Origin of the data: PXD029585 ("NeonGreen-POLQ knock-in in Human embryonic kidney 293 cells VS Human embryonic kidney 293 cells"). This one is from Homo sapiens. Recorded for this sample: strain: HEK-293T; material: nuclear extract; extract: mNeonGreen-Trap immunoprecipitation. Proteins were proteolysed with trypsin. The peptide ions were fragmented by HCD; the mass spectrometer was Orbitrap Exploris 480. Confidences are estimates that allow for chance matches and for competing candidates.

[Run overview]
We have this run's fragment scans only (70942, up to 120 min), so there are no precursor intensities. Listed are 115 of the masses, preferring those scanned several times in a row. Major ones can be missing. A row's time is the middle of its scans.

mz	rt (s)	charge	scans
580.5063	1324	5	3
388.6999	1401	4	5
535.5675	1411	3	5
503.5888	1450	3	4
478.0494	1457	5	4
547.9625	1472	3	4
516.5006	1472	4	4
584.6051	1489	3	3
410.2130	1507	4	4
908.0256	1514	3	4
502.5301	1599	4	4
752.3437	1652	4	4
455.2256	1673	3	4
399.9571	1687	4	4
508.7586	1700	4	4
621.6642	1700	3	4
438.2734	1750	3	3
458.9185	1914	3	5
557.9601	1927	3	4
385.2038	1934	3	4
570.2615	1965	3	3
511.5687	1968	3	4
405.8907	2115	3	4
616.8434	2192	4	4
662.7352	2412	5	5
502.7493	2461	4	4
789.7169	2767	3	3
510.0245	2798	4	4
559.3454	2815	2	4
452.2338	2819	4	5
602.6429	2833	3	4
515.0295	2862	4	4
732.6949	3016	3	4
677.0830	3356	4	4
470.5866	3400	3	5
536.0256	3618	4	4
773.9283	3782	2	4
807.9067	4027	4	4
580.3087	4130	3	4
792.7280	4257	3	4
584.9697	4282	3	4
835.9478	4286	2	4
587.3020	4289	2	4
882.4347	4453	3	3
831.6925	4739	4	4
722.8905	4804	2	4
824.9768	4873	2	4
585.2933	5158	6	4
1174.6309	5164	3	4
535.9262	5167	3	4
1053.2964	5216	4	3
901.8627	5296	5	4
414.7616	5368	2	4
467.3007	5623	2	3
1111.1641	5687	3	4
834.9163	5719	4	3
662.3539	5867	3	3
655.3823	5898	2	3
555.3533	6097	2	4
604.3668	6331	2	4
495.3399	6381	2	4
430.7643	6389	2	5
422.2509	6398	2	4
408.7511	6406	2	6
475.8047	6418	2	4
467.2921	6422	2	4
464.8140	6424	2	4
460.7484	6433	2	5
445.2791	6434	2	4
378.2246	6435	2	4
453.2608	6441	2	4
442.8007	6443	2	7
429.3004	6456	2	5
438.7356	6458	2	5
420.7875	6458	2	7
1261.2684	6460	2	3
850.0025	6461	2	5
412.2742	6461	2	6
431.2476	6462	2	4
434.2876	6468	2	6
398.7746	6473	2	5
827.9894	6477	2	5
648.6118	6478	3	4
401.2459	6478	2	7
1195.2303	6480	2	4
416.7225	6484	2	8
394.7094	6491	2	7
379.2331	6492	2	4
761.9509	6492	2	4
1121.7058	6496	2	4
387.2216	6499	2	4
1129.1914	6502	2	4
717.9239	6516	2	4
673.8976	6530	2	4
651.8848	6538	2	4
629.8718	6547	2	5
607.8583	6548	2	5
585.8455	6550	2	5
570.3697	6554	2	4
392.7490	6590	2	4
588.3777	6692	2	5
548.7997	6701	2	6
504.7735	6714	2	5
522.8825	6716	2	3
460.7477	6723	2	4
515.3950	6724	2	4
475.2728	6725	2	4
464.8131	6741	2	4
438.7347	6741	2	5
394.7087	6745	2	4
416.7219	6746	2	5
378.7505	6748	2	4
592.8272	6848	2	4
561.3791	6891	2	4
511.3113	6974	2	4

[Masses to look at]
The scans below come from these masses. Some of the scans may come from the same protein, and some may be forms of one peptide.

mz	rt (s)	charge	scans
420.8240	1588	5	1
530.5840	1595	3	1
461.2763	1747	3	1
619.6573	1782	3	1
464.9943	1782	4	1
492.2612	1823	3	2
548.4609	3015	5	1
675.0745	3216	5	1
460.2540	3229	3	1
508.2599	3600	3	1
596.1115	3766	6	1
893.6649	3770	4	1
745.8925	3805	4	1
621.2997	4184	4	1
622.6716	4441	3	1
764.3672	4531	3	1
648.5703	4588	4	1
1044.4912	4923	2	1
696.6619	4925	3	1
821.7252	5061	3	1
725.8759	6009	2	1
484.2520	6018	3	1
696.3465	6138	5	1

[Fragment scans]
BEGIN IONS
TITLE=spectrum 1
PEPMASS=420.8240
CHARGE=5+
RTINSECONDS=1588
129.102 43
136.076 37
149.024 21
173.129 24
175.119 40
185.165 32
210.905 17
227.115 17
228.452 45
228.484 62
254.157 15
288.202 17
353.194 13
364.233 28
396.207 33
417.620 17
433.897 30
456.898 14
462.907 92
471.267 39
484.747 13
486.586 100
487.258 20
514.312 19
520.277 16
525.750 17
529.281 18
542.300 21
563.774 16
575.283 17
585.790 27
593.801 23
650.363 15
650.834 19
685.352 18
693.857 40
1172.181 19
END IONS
Best candidate: SRLNATASLEQERSERPR (99%)
Ions assigned: 175.12 (y1), 227.12 (b2-NH3), 353.19 (y8+++), 396.21 (y9+++), 433.90 (y10+++), 462.91 (y11+++), 471.27 (b4), 486.59 (y12+++), 514.31 (a5), 520.28 (y13+++), 529.28 (y8++), 542.30 (b5), 593.80 (y9++), 650.83 (b12++), 685.35 (y11-NH3++), 693.86 (y11++)

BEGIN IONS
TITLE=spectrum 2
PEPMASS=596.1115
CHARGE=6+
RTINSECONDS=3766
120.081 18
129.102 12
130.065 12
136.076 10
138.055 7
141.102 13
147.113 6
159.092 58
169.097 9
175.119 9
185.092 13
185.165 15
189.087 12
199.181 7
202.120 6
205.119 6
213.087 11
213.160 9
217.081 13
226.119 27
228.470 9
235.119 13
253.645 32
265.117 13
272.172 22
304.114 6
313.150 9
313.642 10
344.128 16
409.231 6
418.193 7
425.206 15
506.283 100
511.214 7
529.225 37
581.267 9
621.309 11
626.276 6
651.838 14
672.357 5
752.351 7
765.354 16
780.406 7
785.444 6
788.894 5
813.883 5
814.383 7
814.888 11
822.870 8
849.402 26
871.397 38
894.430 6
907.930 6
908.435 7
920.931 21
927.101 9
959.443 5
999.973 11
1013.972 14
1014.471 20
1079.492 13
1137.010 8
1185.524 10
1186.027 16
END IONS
Best candidate: SESPQPAPDWGSQRPFHRFDDVWPMDPHPR (90%)
Ions assigned: 120.08 (imm F), 141.10 (internal PA-CO), 159.09 (imm W), 169.10 (internal PA), 175.12 (y1), 185.09 (internal SP), 189.09 (a2), 205.12 (y3++), 213.09 (internal PD), 217.08 (b2), 226.12 (internal PQ), 235.12 (internal PH), 253.65 (y4++), 272.17 (y2), 304.11 (b3), 313.15 (internal SPQ), 344.13 (internal PMD), 409.23 (y3), 425.21 (y7++), 506.28 (y4), 511.21 (b5-H2O), 529.23 (b5), 621.31 (y5), 626.28 (b6), 752.35 (y6), 849.40 (y7)

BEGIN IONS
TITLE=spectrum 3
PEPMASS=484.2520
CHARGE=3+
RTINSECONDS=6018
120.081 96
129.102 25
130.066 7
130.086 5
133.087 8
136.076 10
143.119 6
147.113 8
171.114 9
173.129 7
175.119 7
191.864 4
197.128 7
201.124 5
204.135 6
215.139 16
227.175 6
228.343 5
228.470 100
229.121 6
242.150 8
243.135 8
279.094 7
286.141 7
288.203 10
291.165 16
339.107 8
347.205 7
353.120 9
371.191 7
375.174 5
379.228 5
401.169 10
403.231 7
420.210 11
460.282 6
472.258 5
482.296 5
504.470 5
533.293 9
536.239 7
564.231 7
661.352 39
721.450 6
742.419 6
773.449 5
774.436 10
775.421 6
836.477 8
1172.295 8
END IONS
Best candidate: DGLDYILGALESGK (99%)
Ions assigned: 129.10 (y1-H2O), 130.09 (y1-NH3), 136.08 (imm Y), 147.11 (y1), 204.14 (y2), 242.15 (internal LGA), 286.14 (b3), 291.17 (y3), 371.19 (internal GALE), 401.17 (b4), 420.21 (y4), 533.29 (y5), 536.24 (a5), 564.23 (b5), 661.35 (y7), 774.44 (y8)

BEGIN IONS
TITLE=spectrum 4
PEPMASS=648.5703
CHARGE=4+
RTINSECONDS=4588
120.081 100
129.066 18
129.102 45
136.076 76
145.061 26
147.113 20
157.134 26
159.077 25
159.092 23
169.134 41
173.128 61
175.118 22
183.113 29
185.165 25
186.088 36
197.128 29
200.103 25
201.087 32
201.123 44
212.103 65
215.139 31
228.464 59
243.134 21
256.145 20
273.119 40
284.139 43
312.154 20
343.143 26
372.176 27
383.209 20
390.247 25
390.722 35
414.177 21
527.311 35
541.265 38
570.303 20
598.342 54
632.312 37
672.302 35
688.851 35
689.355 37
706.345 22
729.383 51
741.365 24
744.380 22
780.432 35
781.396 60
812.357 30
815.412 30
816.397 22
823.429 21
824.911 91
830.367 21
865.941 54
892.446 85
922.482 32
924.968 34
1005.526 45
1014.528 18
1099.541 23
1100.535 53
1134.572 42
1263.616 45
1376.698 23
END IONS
Best candidate: LSEPNMASISGQLEELYMAHSRK (99%)
Ions assigned: 129.10 (y1-H2O), 136.08 (imm Y), 145.06 (internal SG), 147.11 (y1), 159.08 (internal AS), 173.13 (a2), 183.11 (b2-H2O), 186.09 (internal GQ), 201.12 (b2), 212.10 (internal PN), 215.14 (internal LE-CO), 243.13 (internal LE), 273.12 (internal SGQ), 312.15 (b3-H2O), 343.14 (internal PNM), 372.18 (internal LEE), 390.25 (y3), 541.27 (b5), 598.34 (y5), 632.31 (y10++), 672.30 (b6), 688.85 (y11++), 689.36 (y11++ M+1), 729.38 (y6), 781.40 (y13++), 812.36 (b8-H2O), 816.40 (y14-NH3++), 824.91 (y14++), 830.37 (b8), 892.45 (y7), 924.97 (y16++), 1005.53 (y8), 1134.57 (y9), 1263.62 (y10), 1376.70 (y11)

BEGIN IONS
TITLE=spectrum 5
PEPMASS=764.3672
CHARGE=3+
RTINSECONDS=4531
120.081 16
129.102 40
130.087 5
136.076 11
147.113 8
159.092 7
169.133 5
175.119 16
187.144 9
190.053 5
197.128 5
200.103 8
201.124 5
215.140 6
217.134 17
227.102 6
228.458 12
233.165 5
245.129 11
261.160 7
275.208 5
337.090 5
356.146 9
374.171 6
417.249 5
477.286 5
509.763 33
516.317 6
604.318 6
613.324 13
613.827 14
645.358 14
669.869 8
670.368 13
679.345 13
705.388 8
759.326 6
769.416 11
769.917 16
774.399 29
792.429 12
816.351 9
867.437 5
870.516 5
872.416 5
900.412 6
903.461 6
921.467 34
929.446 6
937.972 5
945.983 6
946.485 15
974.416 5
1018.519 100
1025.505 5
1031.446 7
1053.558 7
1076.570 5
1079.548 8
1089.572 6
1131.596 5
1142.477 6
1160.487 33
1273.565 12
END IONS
Best candidate: ADGTGPTKGDMEIPFEEVLER (99%)
Ions assigned: 120.08 (imm F), 175.12 (y1), 217.13 (internal PF-CO), 245.13 (internal PF), 374.17 (internal PFE), 417.25 (y3), 509.76 (y8++), 516.32 (y4), 645.36 (y5), 774.40 (y6), 872.42 (a10), 900.41 (b10), 903.46 (y7-H2O), 921.47 (y7), 1018.52 (y8), 1031.45 (b11), 1131.60 (y9), 1142.48 (b12-H2O), 1160.49 (b12), 1273.57 (b13)

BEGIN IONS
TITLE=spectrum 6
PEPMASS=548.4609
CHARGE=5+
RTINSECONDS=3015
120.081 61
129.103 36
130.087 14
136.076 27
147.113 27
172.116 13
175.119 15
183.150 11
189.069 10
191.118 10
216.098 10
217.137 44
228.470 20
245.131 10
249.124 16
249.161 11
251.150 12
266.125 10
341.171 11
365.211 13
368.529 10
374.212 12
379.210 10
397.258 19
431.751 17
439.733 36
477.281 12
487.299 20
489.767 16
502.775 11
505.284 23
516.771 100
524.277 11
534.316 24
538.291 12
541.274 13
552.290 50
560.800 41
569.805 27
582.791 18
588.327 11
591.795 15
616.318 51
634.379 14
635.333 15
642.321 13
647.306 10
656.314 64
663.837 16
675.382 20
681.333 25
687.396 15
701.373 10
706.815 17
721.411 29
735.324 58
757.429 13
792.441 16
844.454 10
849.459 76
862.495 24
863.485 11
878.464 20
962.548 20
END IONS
Best candidate: unidentified

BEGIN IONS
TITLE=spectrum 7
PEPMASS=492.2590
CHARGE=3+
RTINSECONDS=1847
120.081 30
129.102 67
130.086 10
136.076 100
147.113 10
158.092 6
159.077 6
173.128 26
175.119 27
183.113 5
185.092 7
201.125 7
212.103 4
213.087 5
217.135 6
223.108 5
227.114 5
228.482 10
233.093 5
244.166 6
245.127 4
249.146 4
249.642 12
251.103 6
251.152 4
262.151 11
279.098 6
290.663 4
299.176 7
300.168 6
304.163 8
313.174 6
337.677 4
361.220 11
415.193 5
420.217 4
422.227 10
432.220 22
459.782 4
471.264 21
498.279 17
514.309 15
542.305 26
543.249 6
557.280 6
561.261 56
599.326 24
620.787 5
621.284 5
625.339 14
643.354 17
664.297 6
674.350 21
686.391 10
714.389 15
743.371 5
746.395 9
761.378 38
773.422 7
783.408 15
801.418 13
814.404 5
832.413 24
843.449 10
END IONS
Compared with scan 1, this peptide measures about 625.33 Da lighter. Shared peaks include that scan's b4, b5 and y1.
Best candidate: SRLNATASLEQER (99%)
Ions assigned: 158.09 (y1-NH3), 159.08 (internal AS), 173.13 (internal SL-CO), 175.12 (y1), 183.11 (internal SL-H2O), 201.13 (internal SL), 227.11 (b2-NH3), 304.16 (y2), 313.17 (b6-H2O++), 337.68 (y5++), 415.19 (y3-NH3), 432.22 (y3), 471.26 (b4), 514.31 (a5), 542.31 (b5), 543.25 (y4-H2O), 561.26 (y4), 625.34 (b6-H2O), 643.35 (b6), 674.35 (y5), 686.39 (a7), 714.39 (b7), 743.37 (y6-H2O), 761.38 (y6), 773.42 (a8), 783.41 (b8-H2O), 801.42 (b8), 814.40 (y7-H2O), 832.41 (y7)

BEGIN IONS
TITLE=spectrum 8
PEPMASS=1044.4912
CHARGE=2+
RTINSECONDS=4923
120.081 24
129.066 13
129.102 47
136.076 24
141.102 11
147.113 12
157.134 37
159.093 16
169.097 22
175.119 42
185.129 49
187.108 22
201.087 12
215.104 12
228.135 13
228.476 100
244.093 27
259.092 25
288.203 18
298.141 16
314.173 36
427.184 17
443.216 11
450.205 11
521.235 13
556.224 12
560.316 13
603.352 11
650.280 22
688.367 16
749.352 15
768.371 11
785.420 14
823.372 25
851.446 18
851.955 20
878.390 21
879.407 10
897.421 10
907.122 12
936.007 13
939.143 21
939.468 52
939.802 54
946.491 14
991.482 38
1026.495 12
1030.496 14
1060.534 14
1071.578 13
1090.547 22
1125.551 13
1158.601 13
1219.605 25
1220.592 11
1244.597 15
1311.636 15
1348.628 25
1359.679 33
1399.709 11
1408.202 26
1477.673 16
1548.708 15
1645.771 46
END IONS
Best candidate: ALEEPAEEEVLEVEAACEK (99%)
Ions assigned: 129.10 (y1-H2O), 147.11 (y1), 157.13 (a2), 185.13 (b2), 298.14 (internal EPA), 314.17 (b3), 427.18 (internal EEPA), 443.22 (b4), 450.21 (y4), 521.24 (y5), 556.22 (internal PAEEE), 650.28 (y6), 749.35 (y7), 823.37 (y15++), 878.39 (y8), 879.41 (y16-NH3++), 991.48 (y9), 1090.55 (y10), 1219.61 (y11), 1348.63 (y12), 1477.67 (y13), 1548.71 (y14), 1645.77 (y15)

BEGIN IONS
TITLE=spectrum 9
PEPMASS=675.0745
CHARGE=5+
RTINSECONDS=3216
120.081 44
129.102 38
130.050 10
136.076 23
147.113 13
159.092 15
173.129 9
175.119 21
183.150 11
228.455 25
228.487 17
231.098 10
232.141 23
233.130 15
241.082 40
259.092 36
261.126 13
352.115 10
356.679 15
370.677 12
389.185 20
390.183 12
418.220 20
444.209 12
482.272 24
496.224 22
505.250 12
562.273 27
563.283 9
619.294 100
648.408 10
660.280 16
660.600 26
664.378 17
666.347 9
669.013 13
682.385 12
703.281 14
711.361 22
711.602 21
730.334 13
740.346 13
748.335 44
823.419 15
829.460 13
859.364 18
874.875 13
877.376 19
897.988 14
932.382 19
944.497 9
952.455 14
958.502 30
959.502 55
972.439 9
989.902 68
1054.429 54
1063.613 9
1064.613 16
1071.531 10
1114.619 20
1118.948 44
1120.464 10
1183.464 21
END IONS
Best candidate: SHRDPFFGGMTRDEDDDEEEEEEGGSWGR (99%)
Ions assigned: 120.08 (imm F), 159.09 (imm W), 175.12 (y1), 231.10 (internal EE-CO), 232.14 (y2), 241.08 (internal EE-H2O), 259.09 (internal EE), 370.68 (b6++), 418.22 (y3), 444.21 (b7++), 496.22 (b4), 505.25 (y4), 562.27 (y5), 619.29 (y6), 660.28 (b17+++), 703.28 (b18+++), 730.33 (y7-H2O), 740.35 (b6), 748.34 (y7), 859.36 (y8-H2O), 874.88 (b15++), 877.38 (y8), 932.38 (b16++), 989.90 (b17++), 1054.43 (b18++), 1118.95 (b19++), 1183.46 (b20++)

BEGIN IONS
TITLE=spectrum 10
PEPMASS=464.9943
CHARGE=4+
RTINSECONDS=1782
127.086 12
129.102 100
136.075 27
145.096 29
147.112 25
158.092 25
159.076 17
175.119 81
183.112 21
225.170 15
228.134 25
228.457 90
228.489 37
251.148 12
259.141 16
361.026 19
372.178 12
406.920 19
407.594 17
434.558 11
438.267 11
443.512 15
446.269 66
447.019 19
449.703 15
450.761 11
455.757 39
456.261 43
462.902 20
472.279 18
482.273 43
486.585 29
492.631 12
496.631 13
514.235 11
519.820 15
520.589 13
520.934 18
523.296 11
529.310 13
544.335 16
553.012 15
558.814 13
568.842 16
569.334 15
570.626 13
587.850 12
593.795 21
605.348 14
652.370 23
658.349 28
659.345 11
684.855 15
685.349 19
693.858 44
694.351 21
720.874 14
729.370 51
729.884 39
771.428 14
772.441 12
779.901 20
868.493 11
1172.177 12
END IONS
Against scan 1, this peptide measures about 243.14 Da lighter. The peaks in common include that scan's y1, y9++, y11++, y11+++ and y12+++. Shifted by that mass: scan 1's b4 to 228.13 (b2 here).
Best candidate: LNATASLEQERSERPR (90%)
Ions assigned: 158.09 (y1-NH3), 175.12 (y1), 228.13 (b2), 462.90 (y11+++), 486.59 (y12+++), 593.80 (y9++), 684.86 (y11-H2O++), 685.35 (y11-NH3++), 693.86 (y11++), 720.87 (y12-NH3++), 729.37 (y12++), 779.90 (y13++)
Likely co-fragmented peptide: RLPDGLTR (2+, m/z 464.27): 446.27 (y4), 482.27 (b4), 658.35 (y6), 771.43 (y7)

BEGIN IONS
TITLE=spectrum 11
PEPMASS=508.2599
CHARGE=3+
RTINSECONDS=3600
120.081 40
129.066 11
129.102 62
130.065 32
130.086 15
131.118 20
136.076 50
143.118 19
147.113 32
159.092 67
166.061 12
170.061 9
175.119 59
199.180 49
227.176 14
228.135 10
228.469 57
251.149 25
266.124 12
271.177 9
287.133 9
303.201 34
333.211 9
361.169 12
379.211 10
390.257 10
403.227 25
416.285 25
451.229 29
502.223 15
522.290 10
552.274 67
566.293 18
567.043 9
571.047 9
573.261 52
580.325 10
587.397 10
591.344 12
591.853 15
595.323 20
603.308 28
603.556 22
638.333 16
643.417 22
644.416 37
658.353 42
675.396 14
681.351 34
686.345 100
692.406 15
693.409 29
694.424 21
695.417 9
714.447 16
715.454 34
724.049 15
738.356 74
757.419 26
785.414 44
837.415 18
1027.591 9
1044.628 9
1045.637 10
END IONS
Best candidate: SREEALVWTFER (99%)
Ions assigned: 120.08 (imm F), 159.09 (imm W), 175.12 (y1), 287.13 (b5++), 361.17 (y5-NH3++), 451.23 (y3), 502.22 (b4), 552.27 (y4), 573.26 (b5), 658.35 (a6), 686.35 (b6), 738.36 (y5), 757.42 (a7), 785.41 (b7), 837.42 (y6)
Likely co-fragmented peptide: LLIHQSLAGGIIGVK (3+, m/z 506.98): 147.11 (y1), 227.18 (b2), 303.20 (y3), 416.29 (y4), 692.41 (b6), 714.45 (y8)

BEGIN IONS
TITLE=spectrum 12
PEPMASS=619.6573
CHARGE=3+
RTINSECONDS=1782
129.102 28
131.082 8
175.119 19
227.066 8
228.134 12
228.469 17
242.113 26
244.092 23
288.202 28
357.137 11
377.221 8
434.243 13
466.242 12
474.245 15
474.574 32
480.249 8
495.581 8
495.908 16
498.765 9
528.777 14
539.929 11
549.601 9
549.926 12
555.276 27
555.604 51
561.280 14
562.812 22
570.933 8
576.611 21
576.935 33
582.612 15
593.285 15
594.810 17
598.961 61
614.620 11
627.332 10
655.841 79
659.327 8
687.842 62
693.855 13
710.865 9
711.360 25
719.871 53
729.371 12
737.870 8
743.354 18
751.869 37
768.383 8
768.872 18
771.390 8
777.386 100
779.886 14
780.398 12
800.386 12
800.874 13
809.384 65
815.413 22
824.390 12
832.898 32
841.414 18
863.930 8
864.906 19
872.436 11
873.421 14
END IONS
The same neutral mass as scan 10, in a different charge state and at about the same time. The peaks in common include that scan's b2, y1, y11++ and y12++.
Best candidate: LNATASLEQERSERPR (90%)
Ions assigned: 175.12 (y1), 228.13 (b2), 693.86 (y11++), 729.37 (y12++), 771.39 (y13-NH3++), 815.41 (y14++), 863.93 (y15-NH3++), 872.44 (y15++)

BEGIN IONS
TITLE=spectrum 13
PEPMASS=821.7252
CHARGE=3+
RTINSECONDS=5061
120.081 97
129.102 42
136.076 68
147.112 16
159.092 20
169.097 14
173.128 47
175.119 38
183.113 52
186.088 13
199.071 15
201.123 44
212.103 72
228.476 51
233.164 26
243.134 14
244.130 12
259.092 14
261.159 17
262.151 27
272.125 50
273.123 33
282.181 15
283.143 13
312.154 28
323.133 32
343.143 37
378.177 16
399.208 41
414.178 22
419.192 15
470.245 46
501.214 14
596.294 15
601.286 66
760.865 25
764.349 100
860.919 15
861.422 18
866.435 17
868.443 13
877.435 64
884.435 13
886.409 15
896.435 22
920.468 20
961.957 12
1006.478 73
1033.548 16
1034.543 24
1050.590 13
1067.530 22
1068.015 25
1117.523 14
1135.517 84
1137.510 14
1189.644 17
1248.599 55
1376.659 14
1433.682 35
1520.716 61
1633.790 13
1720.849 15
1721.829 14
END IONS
Compared with scan 4, this peptide measures about 128.10 Da lighter. Shared peaks include scan 4's b2. Moved by the same mass: scan 4's y3 to 262.15 (y2 here), y5 to 470.25 (y4 here), y6 to 601.29 (y5 here), y7 to 764.35 (y6 here), y8 to 877.44 (y7 here).
Best candidate: LSEPNMASISGQLEELYMAHSR (99%)
Ions assigned: 136.08 (imm Y), 173.13 (a2), 175.12 (y1), 183.11 (b2-H2O), 186.09 (internal GQ), 201.12 (b2), 212.10 (internal PN), 243.13 (internal LE), 259.09 (internal EE), 262.15 (y2), 312.15 (b3-H2O), 343.14 (internal PNM), 399.21 (y3), 414.18 (internal PNMA), 470.25 (y4), 501.21 (internal PNMAS), 601.29 (y5), 760.87 (y13++), 764.35 (y6), 860.92 (y15++), 861.42 (y15++ M+1), 877.44 (y7), 896.44 (y16++), 961.96 (y17++), 1006.48 (y8), 1135.52 (y9), 1248.60 (y10), 1376.66 (y11), 1433.68 (y12), 1520.72 (y13), 1633.79 (y14)

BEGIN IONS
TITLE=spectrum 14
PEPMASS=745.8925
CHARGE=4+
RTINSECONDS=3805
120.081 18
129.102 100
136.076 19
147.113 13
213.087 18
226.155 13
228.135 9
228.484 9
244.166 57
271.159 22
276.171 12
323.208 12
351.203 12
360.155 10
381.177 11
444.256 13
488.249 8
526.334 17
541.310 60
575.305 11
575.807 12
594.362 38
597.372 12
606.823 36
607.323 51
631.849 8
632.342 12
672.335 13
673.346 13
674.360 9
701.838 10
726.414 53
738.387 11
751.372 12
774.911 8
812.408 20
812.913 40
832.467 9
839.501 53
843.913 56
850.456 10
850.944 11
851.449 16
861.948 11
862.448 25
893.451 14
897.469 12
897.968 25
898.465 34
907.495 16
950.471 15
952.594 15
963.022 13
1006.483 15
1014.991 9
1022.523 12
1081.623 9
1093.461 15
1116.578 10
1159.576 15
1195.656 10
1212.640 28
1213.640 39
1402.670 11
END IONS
Best candidate: KQVAVAELLENVGQVNEHDGGAQPGPVPK (99%)
Ions assigned: 120.08 (b2-H2O++), 129.10 (y1-H2O), 147.11 (y1), 226.16 (y2-H2O), 228.14 (internal QV), 244.17 (y2), 351.20 (internal PGPV), 526.33 (b5), 541.31 (b10++), 594.36 (y6), 597.37 (b6), 701.84 (y14++), 726.41 (b7), 751.37 (y15++), 839.50 (b8), 843.91 (y17++), 893.45 (y18++), 907.50 (y10), 950.47 (y19++), 1006.48 (y20-NH3++), 1014.99 (y20++), 1022.52 (y11), 1081.62 (b10), 1159.58 (y12), 1195.66 (b11), 1402.67 (y14)

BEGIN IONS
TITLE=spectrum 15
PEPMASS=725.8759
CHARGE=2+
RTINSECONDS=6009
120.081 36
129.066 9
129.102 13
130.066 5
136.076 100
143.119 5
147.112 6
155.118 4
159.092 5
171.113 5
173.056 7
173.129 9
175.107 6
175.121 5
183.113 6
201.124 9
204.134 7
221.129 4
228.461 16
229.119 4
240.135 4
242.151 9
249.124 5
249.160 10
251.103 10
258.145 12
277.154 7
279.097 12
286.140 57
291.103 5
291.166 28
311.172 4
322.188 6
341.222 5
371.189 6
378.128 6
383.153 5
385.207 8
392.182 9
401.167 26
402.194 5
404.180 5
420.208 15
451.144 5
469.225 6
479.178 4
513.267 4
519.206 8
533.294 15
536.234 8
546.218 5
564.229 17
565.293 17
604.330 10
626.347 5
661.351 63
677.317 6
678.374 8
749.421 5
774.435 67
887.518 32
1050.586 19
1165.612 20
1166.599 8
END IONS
Same neutral mass as scan 3, at another charge and at about the same time. The peaks in common include that scan's b5, y1, y2, y3, y4, y5, y7 and y8.
Best candidate: DGLDYILGALESGK (99%)
Ions assigned: 129.07 (internal GA), 129.10 (y1-H2O), 136.08 (imm Y), 143.12 (internal GL-CO), 147.11 (y1), 171.11 (internal GL), 173.06 (b2), 201.12 (internal LD-CO), 204.13 (y2), 229.12 (internal LD), 242.15 (internal LGA), 249.16 (internal YI-CO), 251.10 (internal DY-CO), 258.15 (a3), 277.15 (internal YI), 279.10 (internal DY), 286.14 (b3), 291.17 (y3), 383.15 (b4-H2O), 392.18 (internal LDY), 401.17 (b4), 402.19 (y4-H2O), 420.21 (y4), 533.29 (y5), 536.23 (a5), 546.22 (b5-H2O), 564.23 (b5), 604.33 (y6), 661.35 (y7), 677.32 (b6), 774.44 (y8), 887.52 (y9), 1050.59 (y10), 1165.61 (y11)

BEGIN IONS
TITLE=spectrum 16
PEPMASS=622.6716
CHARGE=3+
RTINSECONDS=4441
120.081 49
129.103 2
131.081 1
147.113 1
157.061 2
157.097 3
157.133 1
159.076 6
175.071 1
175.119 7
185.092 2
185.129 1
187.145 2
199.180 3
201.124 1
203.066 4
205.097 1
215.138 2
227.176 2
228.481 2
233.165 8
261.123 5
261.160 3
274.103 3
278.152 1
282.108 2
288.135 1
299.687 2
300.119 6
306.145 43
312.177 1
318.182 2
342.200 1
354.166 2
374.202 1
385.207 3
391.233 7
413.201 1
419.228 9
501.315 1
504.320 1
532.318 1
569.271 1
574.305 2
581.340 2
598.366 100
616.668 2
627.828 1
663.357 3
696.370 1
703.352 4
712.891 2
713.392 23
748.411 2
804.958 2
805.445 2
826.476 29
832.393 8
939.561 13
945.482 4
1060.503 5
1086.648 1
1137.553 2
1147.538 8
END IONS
Best candidate: QELAVALIAGWGPGDGRR (90%)
Ions assigned: 175.12 (y1), 354.17 (b3-NH3), 616.67 (precursor-H2O+++), 663.36 (y13++), 712.89 (y14++), 748.41 (y15++), 804.96 (y16++)

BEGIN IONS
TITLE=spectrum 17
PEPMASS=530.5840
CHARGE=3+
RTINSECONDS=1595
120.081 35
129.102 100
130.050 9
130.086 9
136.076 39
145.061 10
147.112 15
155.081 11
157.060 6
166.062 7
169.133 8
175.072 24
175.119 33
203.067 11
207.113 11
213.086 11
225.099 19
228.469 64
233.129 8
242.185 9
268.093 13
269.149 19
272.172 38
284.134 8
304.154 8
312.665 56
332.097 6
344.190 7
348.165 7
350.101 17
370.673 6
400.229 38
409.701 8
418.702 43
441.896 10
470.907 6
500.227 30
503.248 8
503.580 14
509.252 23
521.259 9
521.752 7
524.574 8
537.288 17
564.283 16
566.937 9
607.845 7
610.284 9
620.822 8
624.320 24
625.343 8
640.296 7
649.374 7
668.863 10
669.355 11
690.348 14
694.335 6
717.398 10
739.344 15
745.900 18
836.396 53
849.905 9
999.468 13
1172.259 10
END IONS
Best candidate: DSM(ox)LKYPDSHQPR (99%)
Ions assigned: 136.08 (imm Y), 175.07 (a2), 175.12 (y1), 203.07 (b2), 213.09 (internal PD), 225.10 (internal SH), 242.19 (internal LK), 269.15 (y4++), 272.17 (y2), 304.15 (y5-NH3++), 312.67 (y5++), 332.10 (b3-H2O), 350.10 (b3), 400.23 (y3), 409.70 (y7-H2O++), 418.70 (y7++), 500.23 (y8++), 509.25 (precursor-CH4SO+++), 524.57 (precursor-H2O+++), 537.29 (y4), 564.28 (y9++), 620.82 (y10++), 624.32 (y5), 690.35 (b6-CH4SO), 694.34 (y11++), 739.34 (y6), 836.40 (y7), 999.47 (y8)

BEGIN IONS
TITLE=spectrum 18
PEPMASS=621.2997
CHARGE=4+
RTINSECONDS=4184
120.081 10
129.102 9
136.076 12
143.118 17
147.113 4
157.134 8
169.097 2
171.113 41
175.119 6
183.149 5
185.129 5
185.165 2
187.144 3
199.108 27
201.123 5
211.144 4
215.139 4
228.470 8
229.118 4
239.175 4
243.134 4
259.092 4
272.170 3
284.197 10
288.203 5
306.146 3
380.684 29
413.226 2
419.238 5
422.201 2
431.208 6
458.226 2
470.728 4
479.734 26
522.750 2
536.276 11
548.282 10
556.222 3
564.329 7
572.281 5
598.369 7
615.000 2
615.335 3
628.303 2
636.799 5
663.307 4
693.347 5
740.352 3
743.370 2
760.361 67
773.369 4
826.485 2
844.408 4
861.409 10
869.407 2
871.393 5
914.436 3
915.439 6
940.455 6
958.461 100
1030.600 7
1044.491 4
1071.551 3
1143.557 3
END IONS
Relative to scan 8, this peptide measures about 394.20 Da heavier. Shared peaks include that scan's b2. Moved by the same mass: scan 8's y4 to 844.41 (y7 here), y5 to 915.44 (y8 here), y6 to 1044.49 (y9 here), y7 to 1143.56 (y10 here).
Best candidate: ALEEPAEEEVLEVEAACEKHTR (90%)
Ions assigned: 157.13 (a2), 175.12 (y1), 185.13 (b2), 413.23 (y3), 458.23 (y8++), 522.75 (y9++), 572.28 (y10++), 636.80 (y11++), 693.35 (y12++), 740.35 (b7), 773.37 (y6), 844.41 (y7), 915.44 (y8), 1044.49 (y9), 1143.56 (y10)
Likely co-fragmented peptide: GLLPTPDEFPR (2+, m/z 621.33): 171.11 (b2), 272.17 (y2), 284.20 (b3), 419.24 (y3), 548.28 (y4), 663.31 (y5), 760.36 (y6), 861.41 (y7), 958.46 (y8), 1071.55 (y9)

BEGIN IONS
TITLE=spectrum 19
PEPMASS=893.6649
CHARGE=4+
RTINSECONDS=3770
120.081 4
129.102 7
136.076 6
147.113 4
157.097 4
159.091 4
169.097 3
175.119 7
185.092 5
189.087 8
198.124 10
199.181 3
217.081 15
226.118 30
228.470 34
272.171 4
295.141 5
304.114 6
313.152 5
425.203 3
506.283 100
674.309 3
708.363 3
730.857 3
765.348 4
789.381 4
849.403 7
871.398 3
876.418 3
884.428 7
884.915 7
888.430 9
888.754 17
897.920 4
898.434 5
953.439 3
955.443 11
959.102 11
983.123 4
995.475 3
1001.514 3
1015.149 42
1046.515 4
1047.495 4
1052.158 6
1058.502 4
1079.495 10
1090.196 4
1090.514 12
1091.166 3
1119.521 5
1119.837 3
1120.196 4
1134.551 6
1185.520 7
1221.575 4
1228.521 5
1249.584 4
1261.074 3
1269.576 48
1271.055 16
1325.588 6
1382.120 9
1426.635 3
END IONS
Same neutral mass as scan 2, at another charge and at about the same time. The peaks in common include that scan's b2, b3, y1, y2, y4, y7 and y7++.
Best candidate: SESPQPAPDWGSQRPFHRFDDVWPMDPHPR (90%)
Ions assigned: 120.08 (imm F), 159.09 (imm W), 175.12 (y1), 189.09 (a2), 217.08 (b2), 272.17 (y2), 295.14 (internal SPQ-H2O), 304.11 (b3), 313.15 (internal SPQ), 425.20 (y7++), 506.28 (y4), 849.40 (y7), 888.43 (y21+++), 959.10 (y23+++), 1015.15 (y25+++), 1090.20 (y27+++), 1134.55 (y9), 1249.58 (y10)

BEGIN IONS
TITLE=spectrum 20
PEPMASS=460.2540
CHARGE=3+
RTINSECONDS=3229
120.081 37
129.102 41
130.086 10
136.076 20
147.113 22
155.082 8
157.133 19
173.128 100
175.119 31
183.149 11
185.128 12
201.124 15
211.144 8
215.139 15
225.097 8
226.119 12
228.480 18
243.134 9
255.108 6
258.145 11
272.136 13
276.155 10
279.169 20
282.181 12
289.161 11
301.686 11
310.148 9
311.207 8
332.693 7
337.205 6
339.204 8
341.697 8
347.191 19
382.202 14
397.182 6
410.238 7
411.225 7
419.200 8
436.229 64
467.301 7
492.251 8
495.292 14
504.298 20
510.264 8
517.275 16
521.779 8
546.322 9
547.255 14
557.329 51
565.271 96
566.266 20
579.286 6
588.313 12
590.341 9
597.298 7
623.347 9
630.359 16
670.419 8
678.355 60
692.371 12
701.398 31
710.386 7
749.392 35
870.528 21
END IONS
Best candidate: YKGPALALEFNR (99%)
Ions assigned: 120.08 (imm F), 136.08 (imm Y), 175.12 (y1), 226.12 (internal GPA), 272.14 (y2-NH3), 282.18 (internal PAL), 289.16 (y2), 339.20 (internal GPAL), 419.20 (y3-NH3), 436.23 (y3), 517.28 (b5), 547.26 (y4-H2O), 565.27 (y4), 630.36 (b6), 678.36 (y5), 701.40 (b7), 749.39 (y6)
Likely co-fragmented peptide: SLTAHSLLPLAEK (3+, m/z 460.60): 147.11 (y1), 201.12 (b2), 276.16 (y2), 347.19 (y3), 510.26 (b5), 557.33 (y5), 597.30 (b6), 710.39 (b7), 870.53 (y8)

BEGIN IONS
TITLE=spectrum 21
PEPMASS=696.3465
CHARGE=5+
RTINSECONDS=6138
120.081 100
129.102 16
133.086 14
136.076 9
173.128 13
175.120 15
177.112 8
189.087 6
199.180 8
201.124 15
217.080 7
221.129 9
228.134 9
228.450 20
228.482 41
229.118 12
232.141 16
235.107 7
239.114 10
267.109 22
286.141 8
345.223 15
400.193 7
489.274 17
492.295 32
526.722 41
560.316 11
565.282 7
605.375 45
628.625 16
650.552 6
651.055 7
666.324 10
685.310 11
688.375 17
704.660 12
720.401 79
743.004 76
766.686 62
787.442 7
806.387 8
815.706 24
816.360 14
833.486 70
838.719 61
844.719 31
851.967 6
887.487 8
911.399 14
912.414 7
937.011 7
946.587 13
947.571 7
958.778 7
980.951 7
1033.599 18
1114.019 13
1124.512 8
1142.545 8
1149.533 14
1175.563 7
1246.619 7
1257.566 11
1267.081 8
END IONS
Best candidate: HEADSSPRGDPESPRPPALDDAFSILDLFLGR (99%)
Ions assigned: 120.08 (imm F), 173.13 (internal SI-CO), 175.12 (y1), 189.09 (internal ES-CO), 201.12 (internal SI), 217.08 (internal ES), 229.12 (internal LD), 232.14 (y2), 235.11 (internal FS), 239.11 (a2), 267.11 (b2), 345.22 (y3), 489.27 (internal LDLF), 492.30 (y4), 526.72 (b10++), 605.38 (y5), 628.63 (b18+++), 666.32 (b19+++), 704.66 (b20+++), 720.40 (y6), 743.00 (b21+++), 766.69 (b22+++), 815.71 (b23+++), 833.49 (y7), 844.72 (b24+++), 946.59 (y8), 1033.60 (y9), 1114.02 (b21++), 1149.53 (b22++), 1257.57 (b24-H2O++)

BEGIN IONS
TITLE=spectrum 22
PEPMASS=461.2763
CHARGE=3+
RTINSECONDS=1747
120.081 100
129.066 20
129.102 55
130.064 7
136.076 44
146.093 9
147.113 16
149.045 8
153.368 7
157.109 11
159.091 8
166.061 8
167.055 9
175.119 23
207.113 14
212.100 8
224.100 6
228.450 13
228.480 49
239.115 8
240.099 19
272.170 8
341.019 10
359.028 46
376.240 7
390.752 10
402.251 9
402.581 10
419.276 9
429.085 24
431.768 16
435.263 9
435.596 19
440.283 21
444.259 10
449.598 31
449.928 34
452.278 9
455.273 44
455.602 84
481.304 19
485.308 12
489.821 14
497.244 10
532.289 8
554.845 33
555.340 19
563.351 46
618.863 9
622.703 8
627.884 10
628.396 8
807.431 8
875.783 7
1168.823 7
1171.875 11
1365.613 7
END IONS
Best candidate: QQFVVVRPRPR (99%)
Ions assigned: 120.08 (imm F), 157.11 (y1-H2O), 175.12 (y1), 239.12 (b2-H2O), 240.10 (b2-NH3), 272.17 (y2), 390.75 (y6++), 431.77 (y7-NH3++), 440.28 (y7++), 455.27 (precursor-H2O+++), 455.60 (precursor-NH3+++), 481.30 (y8-NH3++), 489.82 (y8++), 554.85 (y9-NH3++), 563.35 (y9++), 618.86 (y10-NH3++)

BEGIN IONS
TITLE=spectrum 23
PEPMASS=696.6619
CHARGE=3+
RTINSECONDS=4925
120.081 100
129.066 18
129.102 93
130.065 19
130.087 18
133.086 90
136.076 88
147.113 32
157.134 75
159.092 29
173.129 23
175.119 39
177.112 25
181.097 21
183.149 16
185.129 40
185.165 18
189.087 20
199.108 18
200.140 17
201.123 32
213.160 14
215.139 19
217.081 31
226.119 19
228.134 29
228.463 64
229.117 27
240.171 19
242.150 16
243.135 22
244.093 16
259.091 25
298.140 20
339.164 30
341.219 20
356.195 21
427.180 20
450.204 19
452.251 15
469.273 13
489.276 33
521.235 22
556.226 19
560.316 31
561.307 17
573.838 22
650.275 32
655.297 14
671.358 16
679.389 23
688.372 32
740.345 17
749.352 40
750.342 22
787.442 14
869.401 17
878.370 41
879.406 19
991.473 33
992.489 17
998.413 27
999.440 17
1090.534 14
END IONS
Same neutral mass as scan 8, in a different charge state and at about the same time. Shared peaks include scan 8's b2, y1, y4, y5, y6, y7, y9 and y10.
Best candidate: ALEEPAEEEVLEVEAACEK (99%)
Ions assigned: 129.10 (y1-H2O), 130.09 (y1-NH3), 147.11 (y1), 157.13 (a2), 185.13 (b2), 298.14 (internal EPA), 427.18 (internal EEPA), 450.20 (y4), 521.24 (y5), 556.23 (internal PAEEE), 650.28 (y6), 655.30 (internal PAEEEV), 740.35 (b7), 749.35 (y7), 869.40 (b8), 879.41 (y16-NH3++), 991.47 (y9), 998.41 (b9), 1090.53 (y10)

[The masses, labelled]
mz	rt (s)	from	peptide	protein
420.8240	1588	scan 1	SRLNATASLEQERSERPR	WFS1
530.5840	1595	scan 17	DSM(ox)LKYPDSHQPR	HAX1
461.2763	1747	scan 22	QQFVVVRPRPR	HELZ2
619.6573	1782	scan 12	LNATASLEQERSERPR	WFS1
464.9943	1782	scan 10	LNATASLEQERSERPR	WFS1
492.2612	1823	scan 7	SRLNATASLEQER	WFS1
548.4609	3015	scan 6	no label	-
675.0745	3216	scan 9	SHRDPFFGGMTRDEDDDEEEEEEGGSWGR	HAX1
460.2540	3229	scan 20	YKGPALALEFNR	HELZ2
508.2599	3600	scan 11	SREEALVWTFER	HELZ2
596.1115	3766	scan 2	SESPQPAPDWGSQRPFHRFDDVWPMDPHPR	HAX1
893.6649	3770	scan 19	SESPQPAPDWGSQRPFHRFDDVWPMDPHPR	HAX1
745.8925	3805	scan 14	KQVAVAELLENVGQVNEHDGGAQPGPVPK	WFS1
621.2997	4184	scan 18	ALEEPAEEEVLEVEAACEKHTR	ZNF710
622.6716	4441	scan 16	QELAVALIAGWGPGDGRR	HELZ2
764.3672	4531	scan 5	ADGTGPTKGDMEIPFEEVLER	WFS1
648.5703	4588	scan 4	LSEPNMASISGQLEELYMAHSRK	NOM1
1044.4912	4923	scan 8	ALEEPAEEEVLEVEAACEK	ZNF710
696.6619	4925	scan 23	ALEEPAEEEVLEVEAACEK	ZNF710
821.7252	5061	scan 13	LSEPNMASISGQLEELYMAHSR	NOM1
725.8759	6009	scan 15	DGLDYILGALESGK	NOM1
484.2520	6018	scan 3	DGLDYILGALESGK	NOM1
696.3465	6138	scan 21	HEADSSPRGDPESPRPPALDDAFSILDLFLGR	HAX1

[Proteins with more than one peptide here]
- Scans 1, 5, 7, 10, 12 and 14: 5 peptides of Wolframin (WFS1, O76024). These scans cover residues 25-42, 74-94 and 193-221 of its 890 residues.
- Scans 2, 9, 17, 19 and 21: 4 peptides of HCLS1-associated protein X-1 (HAX1, O00165). These scans cover residues 18-46, 127-139, 151-180 and 243-274 of its 279 residues.
- Scans 3, 4, 13 and 15: 3 peptides of Nucleolar MIF4G domain-containing protein 1 (NOM1, Q5C9Z4). These scans cover residues 214-227 and 372-394 of its 860 residues.
- Scans 8, 18 and 23: 2 peptides of Zinc finger protein 710 (ZNF710, Q8N1W2). These scans cover residues 75-96 of its 664 residues.
- Scans 11, 16, 20 and 22: 4 peptides of 3'-5' exoribonuclease HELZ2 (HELZ2, Q9BYK8). These scans cover residues 112-123, 205-215, 565-576 and 766-783 of its 2896 residues.